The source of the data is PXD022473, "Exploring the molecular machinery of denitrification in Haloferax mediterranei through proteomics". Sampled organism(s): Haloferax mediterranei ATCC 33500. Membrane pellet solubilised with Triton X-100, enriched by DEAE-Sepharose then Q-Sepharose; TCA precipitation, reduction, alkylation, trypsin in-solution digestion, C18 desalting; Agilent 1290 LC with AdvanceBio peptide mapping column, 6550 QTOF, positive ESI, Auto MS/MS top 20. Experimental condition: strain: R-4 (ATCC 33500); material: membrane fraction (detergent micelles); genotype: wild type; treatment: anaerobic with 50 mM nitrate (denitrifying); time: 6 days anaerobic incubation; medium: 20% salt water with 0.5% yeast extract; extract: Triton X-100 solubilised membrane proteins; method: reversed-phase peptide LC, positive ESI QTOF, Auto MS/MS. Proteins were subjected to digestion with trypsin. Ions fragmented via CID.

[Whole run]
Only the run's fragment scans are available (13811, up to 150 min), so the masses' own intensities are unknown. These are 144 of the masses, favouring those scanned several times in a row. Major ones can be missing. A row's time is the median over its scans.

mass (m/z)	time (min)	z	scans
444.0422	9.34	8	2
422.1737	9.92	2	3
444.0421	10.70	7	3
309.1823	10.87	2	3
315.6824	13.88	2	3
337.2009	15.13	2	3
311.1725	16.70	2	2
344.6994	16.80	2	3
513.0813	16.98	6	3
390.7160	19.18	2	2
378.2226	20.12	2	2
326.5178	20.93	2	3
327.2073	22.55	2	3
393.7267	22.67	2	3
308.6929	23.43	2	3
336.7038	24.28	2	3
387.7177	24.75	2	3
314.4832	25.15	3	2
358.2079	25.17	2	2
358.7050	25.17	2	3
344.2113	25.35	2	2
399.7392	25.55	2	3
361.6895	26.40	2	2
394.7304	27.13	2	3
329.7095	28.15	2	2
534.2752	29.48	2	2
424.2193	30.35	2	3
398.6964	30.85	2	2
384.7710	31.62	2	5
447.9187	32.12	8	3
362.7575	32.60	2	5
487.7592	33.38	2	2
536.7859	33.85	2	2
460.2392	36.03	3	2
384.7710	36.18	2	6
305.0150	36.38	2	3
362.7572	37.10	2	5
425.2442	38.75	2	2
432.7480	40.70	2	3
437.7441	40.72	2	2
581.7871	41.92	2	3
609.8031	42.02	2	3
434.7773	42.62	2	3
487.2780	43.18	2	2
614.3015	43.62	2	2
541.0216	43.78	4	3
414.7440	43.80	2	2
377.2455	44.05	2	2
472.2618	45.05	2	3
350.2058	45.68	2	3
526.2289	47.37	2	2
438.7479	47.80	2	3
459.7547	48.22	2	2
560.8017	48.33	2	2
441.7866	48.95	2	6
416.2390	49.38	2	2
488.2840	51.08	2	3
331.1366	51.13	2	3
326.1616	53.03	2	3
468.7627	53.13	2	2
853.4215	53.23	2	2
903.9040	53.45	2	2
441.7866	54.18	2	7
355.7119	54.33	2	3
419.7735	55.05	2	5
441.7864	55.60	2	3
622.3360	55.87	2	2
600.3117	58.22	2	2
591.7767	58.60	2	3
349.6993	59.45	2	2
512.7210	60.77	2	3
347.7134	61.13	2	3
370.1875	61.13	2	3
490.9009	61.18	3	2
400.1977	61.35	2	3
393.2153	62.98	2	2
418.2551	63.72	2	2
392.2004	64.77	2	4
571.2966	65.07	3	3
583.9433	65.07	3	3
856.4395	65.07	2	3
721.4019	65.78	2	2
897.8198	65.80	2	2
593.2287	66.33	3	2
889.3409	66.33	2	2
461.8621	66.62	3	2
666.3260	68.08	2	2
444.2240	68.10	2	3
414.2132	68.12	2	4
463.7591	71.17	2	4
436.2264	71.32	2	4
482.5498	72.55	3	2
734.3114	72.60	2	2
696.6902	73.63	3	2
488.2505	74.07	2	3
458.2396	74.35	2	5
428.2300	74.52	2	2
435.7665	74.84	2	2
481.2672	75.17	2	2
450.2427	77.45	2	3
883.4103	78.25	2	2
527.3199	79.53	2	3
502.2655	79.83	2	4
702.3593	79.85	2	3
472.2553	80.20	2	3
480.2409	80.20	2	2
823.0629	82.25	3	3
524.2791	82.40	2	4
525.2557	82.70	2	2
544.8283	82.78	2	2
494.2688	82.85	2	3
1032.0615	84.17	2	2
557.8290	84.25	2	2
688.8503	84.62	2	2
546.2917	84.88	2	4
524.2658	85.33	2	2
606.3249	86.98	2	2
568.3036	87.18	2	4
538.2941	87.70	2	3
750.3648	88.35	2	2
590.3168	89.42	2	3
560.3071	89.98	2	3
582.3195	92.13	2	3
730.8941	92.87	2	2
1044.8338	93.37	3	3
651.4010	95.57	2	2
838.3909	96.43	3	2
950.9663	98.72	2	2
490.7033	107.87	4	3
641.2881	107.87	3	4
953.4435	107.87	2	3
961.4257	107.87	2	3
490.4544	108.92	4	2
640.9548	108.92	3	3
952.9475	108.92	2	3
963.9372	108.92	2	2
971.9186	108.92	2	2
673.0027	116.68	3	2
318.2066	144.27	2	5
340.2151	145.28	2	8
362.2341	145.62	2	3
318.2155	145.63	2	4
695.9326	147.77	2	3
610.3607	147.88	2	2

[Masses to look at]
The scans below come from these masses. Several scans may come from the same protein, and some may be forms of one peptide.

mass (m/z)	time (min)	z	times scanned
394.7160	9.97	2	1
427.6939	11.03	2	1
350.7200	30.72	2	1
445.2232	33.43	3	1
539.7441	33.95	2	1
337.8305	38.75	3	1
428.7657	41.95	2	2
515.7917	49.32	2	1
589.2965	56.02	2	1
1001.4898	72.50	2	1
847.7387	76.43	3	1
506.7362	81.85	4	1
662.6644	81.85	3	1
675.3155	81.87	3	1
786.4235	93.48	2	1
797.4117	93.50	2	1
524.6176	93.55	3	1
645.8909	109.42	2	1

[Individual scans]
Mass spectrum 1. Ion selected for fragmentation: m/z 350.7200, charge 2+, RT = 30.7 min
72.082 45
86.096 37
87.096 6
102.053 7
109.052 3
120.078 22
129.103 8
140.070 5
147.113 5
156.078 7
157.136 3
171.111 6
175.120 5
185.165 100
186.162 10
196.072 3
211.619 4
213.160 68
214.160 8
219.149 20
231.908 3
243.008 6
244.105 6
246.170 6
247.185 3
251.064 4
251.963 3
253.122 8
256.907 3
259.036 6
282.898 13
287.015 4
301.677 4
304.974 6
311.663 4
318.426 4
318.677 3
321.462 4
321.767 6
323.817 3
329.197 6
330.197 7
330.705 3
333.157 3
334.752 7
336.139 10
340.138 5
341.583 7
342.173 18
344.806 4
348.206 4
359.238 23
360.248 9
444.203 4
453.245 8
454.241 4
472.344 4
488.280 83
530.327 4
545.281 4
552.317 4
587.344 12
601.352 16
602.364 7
Ion assignments: no ion series assigned
Top hit: unknown

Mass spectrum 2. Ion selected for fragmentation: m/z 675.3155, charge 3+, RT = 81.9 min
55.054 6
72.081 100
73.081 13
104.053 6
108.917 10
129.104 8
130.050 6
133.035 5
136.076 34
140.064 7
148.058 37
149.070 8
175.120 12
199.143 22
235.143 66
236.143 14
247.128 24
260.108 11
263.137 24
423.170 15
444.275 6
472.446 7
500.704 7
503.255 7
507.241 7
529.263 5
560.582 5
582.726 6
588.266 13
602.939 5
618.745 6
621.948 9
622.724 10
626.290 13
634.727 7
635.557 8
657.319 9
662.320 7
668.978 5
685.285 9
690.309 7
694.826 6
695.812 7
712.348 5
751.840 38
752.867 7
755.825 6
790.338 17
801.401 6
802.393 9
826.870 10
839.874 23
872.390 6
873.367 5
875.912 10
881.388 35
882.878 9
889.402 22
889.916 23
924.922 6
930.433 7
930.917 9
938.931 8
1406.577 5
Ion assignments:
72.08 Imm-V
104.05 Imm-M
130.05 y1-18
136.08 Imm-Y
148.06 y1
199.14 int(VV)
235.14 a2
247.13 y2
263.14 b2
423.17 b3
694.83 y13-17^2
751.84 y14^2
790.34 b14^2
801.40 y15^2
839.87 b15^2
872.39 y16-18^2
881.39 y16^2
889.40 b16^2
930.43 b17-17^2
930.92 y17^2
938.93 b17^2
Top hit: YVC(cam)VPHEQLGMVGAVVVE with a potassium ion in place of a proton (+37.956 Da) (unlocalised) - 0.40

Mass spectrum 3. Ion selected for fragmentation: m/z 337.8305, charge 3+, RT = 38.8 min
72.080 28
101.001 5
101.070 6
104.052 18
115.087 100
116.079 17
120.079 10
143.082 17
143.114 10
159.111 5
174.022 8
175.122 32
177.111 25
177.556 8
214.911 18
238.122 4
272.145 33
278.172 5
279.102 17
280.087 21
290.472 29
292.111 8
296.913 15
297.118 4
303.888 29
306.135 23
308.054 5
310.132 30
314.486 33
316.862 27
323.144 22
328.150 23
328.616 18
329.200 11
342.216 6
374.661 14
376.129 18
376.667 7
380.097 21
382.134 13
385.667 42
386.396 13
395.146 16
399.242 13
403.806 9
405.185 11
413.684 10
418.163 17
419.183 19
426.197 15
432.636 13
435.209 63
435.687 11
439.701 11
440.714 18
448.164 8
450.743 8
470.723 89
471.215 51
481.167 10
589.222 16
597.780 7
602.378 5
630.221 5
Ion assignments:
72.08 Imm-V
115.09 a2
143.08 b2
175.12 y1
290.47 y7^3
376.67 y6-18^2
385.67 y6^2
399.24 y3-18
426.20 y7-18^2
435.21 y7^2
470.72 y8^2
Top hit: AAVDTVLER plus a calcium ion in place of two protons (+37.947 Da), site not determined - 0.80

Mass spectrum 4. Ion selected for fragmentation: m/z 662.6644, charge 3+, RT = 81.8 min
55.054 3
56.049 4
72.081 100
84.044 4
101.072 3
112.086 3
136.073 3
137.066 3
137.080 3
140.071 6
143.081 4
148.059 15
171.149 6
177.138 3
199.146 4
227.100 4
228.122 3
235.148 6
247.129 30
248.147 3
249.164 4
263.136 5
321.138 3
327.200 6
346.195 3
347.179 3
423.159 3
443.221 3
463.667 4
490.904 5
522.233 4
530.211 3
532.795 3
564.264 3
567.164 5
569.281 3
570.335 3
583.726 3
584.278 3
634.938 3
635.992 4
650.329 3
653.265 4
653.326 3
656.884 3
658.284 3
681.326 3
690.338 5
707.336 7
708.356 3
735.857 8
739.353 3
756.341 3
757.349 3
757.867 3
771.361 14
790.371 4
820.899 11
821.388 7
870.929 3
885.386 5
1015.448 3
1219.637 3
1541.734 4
Ion assignments:
72.08 Imm-V
84.04 Imm-E-18
101.07 Imm-Q
136.07 Imm-Y
148.06 y1
235.15 a2
247.13 y2
263.14 b2
327.20 int(VGAV)
346.20 y3
423.16 b3
522.23 b4
707.34 b12^2
735.86 b13^2
756.34 b6
771.36 b14^2
820.90 b15^2
885.39 b7
1541.73 b14
Top hit: YVC(cam)VPHEQLGMVGAVVVE - 0.99

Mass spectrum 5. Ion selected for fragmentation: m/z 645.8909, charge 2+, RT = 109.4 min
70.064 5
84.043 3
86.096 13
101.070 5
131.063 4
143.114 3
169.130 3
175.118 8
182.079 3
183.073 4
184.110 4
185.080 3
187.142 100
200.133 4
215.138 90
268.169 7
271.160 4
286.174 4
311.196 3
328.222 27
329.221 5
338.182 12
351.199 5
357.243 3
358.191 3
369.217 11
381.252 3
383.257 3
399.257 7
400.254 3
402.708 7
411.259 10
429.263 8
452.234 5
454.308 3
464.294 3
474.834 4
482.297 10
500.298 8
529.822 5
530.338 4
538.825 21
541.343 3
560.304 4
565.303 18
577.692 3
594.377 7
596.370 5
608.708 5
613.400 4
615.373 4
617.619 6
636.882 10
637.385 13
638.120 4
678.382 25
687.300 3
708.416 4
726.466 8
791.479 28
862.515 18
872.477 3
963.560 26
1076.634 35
Ion assignments:
86.10 Imm-L/I
175.12 y1
187.14 a2
215.14 b2
286.17 int(LTA)
328.22 b3
338.18 y2
399.26 int(ILTA)
411.26 b4-18
429.26 b4
482.30 b5-18
529.82 y9-18^2
538.83 y9^2
565.30 y4
613.40 b6
636.88 parent-18^2
637.39 parent-17^2
678.38 y5
726.47 b7
791.48 y6
862.52 y7
963.56 y8
1076.63 y9
Top hit: TILTALINLYR - 0.99

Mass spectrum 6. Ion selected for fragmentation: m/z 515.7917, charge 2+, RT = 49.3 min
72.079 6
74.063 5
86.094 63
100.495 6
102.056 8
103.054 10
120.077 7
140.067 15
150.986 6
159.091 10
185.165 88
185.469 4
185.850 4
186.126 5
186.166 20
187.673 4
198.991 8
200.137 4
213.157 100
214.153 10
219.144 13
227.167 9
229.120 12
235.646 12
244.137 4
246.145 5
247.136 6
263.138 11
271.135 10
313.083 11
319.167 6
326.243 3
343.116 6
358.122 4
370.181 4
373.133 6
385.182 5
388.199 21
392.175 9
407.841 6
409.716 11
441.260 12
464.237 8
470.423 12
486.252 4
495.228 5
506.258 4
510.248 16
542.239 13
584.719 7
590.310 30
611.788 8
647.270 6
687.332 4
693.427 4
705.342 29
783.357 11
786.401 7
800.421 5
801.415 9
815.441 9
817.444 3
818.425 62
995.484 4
Ion assignments:
72.08 Imm-V
185.17 a2
213.16 b2
229.12 int(ID)
326.24 b3
409.72 y8^2
590.31 y6
687.33 y7-18
705.34 y7
800.42 y8-18
818.43 y8
Top hit: LVIDGTLDGK - 0.90

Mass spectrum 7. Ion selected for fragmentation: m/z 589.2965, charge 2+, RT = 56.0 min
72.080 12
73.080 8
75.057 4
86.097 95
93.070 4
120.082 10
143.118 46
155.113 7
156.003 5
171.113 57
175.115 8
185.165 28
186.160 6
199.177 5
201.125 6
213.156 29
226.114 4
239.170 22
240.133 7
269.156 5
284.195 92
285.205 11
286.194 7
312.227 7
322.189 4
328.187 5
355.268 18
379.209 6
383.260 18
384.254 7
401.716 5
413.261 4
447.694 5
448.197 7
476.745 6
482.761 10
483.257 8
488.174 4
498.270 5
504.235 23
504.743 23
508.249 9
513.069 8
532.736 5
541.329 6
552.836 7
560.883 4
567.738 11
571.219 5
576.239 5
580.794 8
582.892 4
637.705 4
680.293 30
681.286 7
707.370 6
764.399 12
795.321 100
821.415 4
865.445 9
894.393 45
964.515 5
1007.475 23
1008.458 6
Ion assignments:
72.08 Imm-V
86.10 Imm-L/I
120.08 Imm-F
143.12 a2
171.11 b2
175.12 y1
284.20 b3
322.19 y2
328.19 int(LVD)
355.27 a4
379.21 y3
383.26 b4
447.69 y8^2
504.24 y9^2
508.25 y4
580.79 parent-17^2
680.29 y6
795.32 y7
894.39 y8
1007.48 y9
Top hit: GILVDGDEGFR - 0.99

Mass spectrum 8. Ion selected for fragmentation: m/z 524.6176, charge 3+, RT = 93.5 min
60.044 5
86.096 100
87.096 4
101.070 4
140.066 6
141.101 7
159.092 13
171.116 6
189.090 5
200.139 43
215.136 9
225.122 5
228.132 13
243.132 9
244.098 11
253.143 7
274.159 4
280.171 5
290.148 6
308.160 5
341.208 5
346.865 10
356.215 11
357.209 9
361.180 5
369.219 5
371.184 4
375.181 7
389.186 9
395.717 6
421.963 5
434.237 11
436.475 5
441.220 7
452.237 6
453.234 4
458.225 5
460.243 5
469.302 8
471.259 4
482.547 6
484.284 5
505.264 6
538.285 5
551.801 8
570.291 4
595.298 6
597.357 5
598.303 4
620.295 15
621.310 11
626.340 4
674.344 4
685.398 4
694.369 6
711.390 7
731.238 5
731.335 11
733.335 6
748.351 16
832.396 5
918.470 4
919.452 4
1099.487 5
Ion assignments:
86.10 Imm-L/I
101.07 Imm-Q
159.09 Imm-W
200.14 a2
215.14 int(LE-28)
225.12 int(LE-18)
228.13 b2
243.13 int(LE)
253.14 y4^2
356.22 int(ILE)
434.24 y3
453.23 b4-17
469.30 int(ILEL)
505.26 y4
551.80 y10^2
620.30 y5
694.37 b7-17
711.39 b7
731.34 y6-17
748.35 y6
918.47 y8
Top hit: NILELAGIQDAWTK - 0.99

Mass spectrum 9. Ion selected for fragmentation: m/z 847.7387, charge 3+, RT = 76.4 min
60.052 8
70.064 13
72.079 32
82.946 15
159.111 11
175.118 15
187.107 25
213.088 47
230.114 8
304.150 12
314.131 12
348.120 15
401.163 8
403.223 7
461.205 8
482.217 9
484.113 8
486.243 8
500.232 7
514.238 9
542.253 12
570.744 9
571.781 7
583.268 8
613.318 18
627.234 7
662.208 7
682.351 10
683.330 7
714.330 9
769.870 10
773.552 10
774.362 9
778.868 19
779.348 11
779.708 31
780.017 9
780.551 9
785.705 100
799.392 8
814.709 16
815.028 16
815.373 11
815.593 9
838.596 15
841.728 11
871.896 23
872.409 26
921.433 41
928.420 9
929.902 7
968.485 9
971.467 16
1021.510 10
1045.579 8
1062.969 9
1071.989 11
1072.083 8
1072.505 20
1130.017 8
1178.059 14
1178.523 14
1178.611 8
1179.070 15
Ion assignments:
70.06 Imm-P
72.08 Imm-V
159.11 a2
175.12 y1
187.11 b2
314.13 int(PDT)
401.16 int(SPDT)
403.22 y3
482.22 b5-18
500.23 b5
542.25 y10^2
583.27 b6-18
613.32 int(PDTTVV)
682.35 b7-18
714.33 y13^2
778.87 y14^2
785.71 y21^3
814.71 y22^3
841.73 parent-18^3
871.90 y15^2
921.43 y16^2
968.49 y9
1021.51 y18^2
1071.99 y19^2
1178.06 y21^2
Top hit: VSPDTTVVWEWTGN(deam)GGTHNVVER - 0.90

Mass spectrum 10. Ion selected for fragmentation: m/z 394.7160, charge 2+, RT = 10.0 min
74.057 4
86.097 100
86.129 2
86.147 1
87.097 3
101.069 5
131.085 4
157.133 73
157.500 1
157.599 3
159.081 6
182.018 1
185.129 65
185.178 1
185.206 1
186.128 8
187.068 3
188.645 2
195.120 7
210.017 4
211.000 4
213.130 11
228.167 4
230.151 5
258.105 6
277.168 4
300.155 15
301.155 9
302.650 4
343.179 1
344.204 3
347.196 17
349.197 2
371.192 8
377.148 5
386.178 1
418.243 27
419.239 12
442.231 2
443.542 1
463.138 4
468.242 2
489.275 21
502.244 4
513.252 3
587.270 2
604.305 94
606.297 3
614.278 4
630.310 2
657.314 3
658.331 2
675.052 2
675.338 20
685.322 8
Ion assignments:
86.10 Imm-L/I
157.13 a2
185.13 b2
300.16 b3
371.19 b4
418.24 y4
442.23 b5
489.28 y5
587.27 y6-17
604.31 y6
675.34 y7
Top hit: LADAAATR - 0.99

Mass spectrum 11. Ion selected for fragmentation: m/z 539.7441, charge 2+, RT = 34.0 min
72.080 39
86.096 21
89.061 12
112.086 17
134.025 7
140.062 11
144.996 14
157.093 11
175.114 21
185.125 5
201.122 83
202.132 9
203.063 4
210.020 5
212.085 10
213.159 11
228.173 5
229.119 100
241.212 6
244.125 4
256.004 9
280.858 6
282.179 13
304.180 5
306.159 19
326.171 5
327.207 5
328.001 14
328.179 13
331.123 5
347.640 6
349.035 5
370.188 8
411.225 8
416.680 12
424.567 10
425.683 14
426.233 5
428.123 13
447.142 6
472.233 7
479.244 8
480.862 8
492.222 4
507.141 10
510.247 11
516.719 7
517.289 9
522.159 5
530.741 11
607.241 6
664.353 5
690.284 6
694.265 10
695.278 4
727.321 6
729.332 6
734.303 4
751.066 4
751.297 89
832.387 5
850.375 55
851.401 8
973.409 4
Ion assignments:
72.08 Imm-V
86.10 Imm-L/I
112.09 Imm-R-17
175.11 y1
201.12 a2
203.06 int(SD)
213.16 int(LV)
229.12 b2
244.13 int(VGS)
306.16 y2
328.18 b3
331.12 int(GSDA)
347.64 y6^2
416.68 y8-18^2
425.68 y8^2
472.23 b5
492.22 y4
530.74 parent-18^2
607.24 y5
694.27 y6
751.30 y7
850.38 y8
Top hit: DLVGSDADMR - 0.99

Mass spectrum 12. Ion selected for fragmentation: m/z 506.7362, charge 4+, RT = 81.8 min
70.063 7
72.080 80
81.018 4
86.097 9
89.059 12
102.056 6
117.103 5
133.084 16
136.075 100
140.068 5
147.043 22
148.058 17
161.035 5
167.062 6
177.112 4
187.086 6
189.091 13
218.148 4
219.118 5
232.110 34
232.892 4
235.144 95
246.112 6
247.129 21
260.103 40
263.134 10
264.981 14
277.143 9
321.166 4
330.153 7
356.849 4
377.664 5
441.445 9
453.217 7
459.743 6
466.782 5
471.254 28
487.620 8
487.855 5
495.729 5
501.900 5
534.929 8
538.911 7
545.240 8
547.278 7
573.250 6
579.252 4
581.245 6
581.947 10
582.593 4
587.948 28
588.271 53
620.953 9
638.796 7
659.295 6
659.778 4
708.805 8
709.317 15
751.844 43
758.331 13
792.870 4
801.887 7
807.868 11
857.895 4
Ion assignments: no ion series assigned
Top hit: unassigned

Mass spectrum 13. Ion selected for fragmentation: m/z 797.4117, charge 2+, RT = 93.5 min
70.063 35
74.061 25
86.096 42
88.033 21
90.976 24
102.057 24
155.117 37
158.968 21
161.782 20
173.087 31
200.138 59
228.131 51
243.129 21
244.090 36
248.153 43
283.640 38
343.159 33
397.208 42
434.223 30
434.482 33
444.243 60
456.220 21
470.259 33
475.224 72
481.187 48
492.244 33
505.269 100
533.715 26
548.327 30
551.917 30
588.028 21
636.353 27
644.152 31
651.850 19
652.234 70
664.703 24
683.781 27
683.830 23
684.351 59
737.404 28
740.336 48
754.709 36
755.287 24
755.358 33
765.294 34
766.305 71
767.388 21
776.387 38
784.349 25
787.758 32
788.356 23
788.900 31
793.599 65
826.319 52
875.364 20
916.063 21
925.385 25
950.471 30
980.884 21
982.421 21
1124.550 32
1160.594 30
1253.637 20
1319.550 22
Ion assignments:
86.10 Imm-L/I
200.14 a2
228.13 b2
470.26 b4
505.27 y4
788.90 parent-17^2
1124.55 y10
1160.59 b11
1253.64 y11
Top hit: NILELAGIQDAWTK plus a sodium ion in place of a proton (+21.982 Da), site not determined - 0.25

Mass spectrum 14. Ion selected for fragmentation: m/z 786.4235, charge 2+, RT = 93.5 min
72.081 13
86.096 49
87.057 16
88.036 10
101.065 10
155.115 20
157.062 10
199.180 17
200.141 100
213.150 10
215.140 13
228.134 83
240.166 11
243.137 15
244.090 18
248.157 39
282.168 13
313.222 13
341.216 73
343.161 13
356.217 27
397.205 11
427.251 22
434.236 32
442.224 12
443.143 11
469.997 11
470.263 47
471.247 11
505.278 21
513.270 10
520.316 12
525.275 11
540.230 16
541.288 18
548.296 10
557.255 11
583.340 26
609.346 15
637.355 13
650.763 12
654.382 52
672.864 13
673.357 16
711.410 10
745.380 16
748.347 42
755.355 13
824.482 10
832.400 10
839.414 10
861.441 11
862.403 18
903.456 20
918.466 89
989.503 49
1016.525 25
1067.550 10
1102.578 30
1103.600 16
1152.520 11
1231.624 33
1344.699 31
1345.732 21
The same neutral mass as scan 8, in a different charge state and at about the same time. The peaks in common include scan 8's b2, y3, y6 and y8.
Ion assignments:
86.10 Imm-L/I
87.06 a1
200.14 a2
228.13 b2
244.09 int(QD)
248.16 y2
313.22 a3
341.22 b3
356.22 int(ILE)
427.25 int(LELA)
434.24 y3
470.26 b4
505.28 y4
583.34 b5
637.36 b6-17
654.38 b6
672.86 y12^2
711.41 b7
748.35 y6
824.48 b8
861.44 y7
918.47 y8
989.50 y9
1067.55 b10
1102.58 y10
1231.62 y11
1344.70 y12
Top hit: NILELAGIQDAWTK - 0.99

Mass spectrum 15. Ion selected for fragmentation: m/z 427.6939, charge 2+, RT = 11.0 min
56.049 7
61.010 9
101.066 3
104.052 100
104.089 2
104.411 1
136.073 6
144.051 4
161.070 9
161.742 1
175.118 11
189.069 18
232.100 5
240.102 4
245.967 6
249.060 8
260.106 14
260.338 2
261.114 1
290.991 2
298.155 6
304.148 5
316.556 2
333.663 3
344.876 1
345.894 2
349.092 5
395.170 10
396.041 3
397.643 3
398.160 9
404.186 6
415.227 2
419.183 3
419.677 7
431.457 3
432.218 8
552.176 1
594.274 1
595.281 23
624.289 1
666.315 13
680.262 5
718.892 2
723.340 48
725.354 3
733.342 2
Ion assignments:
104.05 Imm-M
136.07 Imm-Y
175.12 y1
189.07 b2
260.11 b3
333.66 y5^2
419.18 parent-17^2
432.22 y3
595.28 y4
666.32 y5
680.26 b6
723.34 y6
Top hit: MGAYQER - 0.98

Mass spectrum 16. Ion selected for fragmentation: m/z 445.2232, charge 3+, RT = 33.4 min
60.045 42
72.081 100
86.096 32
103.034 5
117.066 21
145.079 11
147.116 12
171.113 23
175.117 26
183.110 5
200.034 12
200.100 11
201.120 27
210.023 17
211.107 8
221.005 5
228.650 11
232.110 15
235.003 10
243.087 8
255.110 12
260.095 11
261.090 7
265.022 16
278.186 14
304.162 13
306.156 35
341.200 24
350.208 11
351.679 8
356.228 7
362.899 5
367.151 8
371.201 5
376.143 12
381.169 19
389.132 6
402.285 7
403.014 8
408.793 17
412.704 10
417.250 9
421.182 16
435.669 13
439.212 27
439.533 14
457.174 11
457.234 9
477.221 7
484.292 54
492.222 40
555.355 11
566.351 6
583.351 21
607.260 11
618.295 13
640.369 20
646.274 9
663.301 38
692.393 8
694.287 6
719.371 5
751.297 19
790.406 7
Compared with scan 11, the neutral mass is about 255.17 Da heavier. The peaks in common include scan 11's y1, y2, y4 and y7. Moved by the same mass: that scan's b2 to 484.29 (b4 here), b3 to 583.35 (b5 here).
Ion assignments:
60.05 Imm-S
72.08 Imm-V
86.10 Imm-L/I
175.12 y1
306.16 y2
367.15 y7-18^2
371.20 b3
421.18 y3
439.21 parent-18^3
457.23 b9^2
484.29 b4
492.22 y4
555.36 a5
583.35 b5
607.26 y5
640.37 b6
694.29 y6
751.30 y7
Top hit: VRDLVGSDADMR - 0.99

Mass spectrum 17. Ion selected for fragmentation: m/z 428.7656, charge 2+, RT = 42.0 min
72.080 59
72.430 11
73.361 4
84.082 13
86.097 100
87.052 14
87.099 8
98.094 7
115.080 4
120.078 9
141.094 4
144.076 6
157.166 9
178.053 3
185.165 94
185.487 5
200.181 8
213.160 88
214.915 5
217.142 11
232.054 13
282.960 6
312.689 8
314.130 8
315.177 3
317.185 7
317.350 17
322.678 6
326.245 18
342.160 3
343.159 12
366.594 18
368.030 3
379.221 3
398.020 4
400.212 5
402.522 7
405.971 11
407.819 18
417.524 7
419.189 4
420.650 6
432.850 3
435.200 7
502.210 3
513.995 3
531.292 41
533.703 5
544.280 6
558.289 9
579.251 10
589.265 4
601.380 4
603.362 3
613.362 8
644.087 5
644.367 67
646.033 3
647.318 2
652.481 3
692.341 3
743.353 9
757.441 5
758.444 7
Ion assignments: no ion series assigned
Top hit: none found

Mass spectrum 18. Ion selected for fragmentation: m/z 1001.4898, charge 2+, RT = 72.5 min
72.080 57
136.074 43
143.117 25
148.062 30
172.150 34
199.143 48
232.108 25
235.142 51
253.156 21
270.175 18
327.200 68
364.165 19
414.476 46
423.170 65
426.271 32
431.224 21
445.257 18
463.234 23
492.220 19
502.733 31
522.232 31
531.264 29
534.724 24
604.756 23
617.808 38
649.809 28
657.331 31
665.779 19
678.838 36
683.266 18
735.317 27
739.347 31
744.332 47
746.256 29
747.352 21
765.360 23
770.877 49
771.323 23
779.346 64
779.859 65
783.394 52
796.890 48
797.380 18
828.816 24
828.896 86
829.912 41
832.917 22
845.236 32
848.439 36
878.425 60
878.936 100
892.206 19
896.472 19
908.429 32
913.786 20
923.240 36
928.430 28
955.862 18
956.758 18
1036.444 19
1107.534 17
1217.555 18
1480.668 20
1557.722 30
Compared with scan 4, the neutral mass is about 15.99 Da heavier. Recurring here: that scan's b3, b4 and y1. Moved by the same mass, divided by the ion's charge: scan 4's b14 to 1557.72, b15^2 to 828.90.
Ion assignments:
72.08 Imm-V
136.07 Imm-Y
148.06 y1
235.14 a2
327.20 int(VGAV)
423.17 b3
445.26 y4
492.22 int(PHEQ)
522.23 b4
735.32 b13-17^2
828.90 b15^2
878.43 b16^2
1557.72 b14
Top hit: YVC(cam)VPHEQLGM(ox)VGAVVVE - 0.90

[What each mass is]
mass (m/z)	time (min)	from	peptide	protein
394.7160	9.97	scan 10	LADAAATR	DUF106 domain-containing protein (I3R7I1)
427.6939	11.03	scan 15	MGAYQER	DUF106 domain-containing protein (I3R7I1)
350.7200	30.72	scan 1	not assigned	-
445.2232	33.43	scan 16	VRDLVGSDADMR	DUF106 domain-containing protein (I3R7I1)
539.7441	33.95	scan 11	DLVGSDADMR	DUF106 domain-containing protein (I3R7I1)
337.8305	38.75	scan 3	AAVDTVLER, carrying a calcium ion in place of two protons (+37.947 Da) at an undetermined site (uncertain)	DUF106 domain-containing protein (I3R7I1), if the peptide is right
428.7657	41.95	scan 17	not assigned	-
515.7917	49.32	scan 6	LVIDGTLDGK	HTH domain-containing protein (I3R532)
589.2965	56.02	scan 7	GILVDGDEGFR	DUF106 domain-containing protein (I3R7I1)
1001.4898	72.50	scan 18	YVC(cam)VPHEQLGM(ox)VGAVVVE	hcp5
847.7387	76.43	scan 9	VSPDTTVVWEWTGN(deam)GGTHNVVER	hcp5
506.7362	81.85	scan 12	not assigned	-
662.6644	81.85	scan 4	YVC(cam)VPHEQLGMVGAVVVE	hcp5
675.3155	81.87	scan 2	YVC(cam)VPHEQLGMVGAVVVE with a potassium ion in place of a proton (+37.956 Da) (unlocalised) (only a guess)	hcp5, if the peptide is right
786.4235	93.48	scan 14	NILELAGIQDAWTK	rpsE
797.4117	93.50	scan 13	NILELAGIQDAWTK and a sodium ion in place of a proton (+21.982 Da), position not fixed by the fragments (only a guess)	rpsE, if the peptide is right
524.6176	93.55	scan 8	NILELAGIQDAWTK	rpsE
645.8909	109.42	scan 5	TILTALINLYR	HTH domain-containing protein (I3R532)

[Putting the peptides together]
- Scans 4, 9 and 18: 2 peptides of Halocyanin (hcp5, I3R3N3). These scans cover residues 98-120 and 149-166 of its 166 residues. Scan 2 may belong here too.
- Scans 5 and 6: 2 peptides of HTH domain-containing protein (HFX_1636, I3R532). These scans cover residues 12-22 and 145-154 of its 177 residues.
- Scans 7, 10, 11, 15 and 16: 5 peptides of DUF106 domain-containing protein (HFX_2509, I3R7I1). These scans cover residues 8-19, 55-73 and 172-178 of its 305 residues. Scan 3 may belong here too.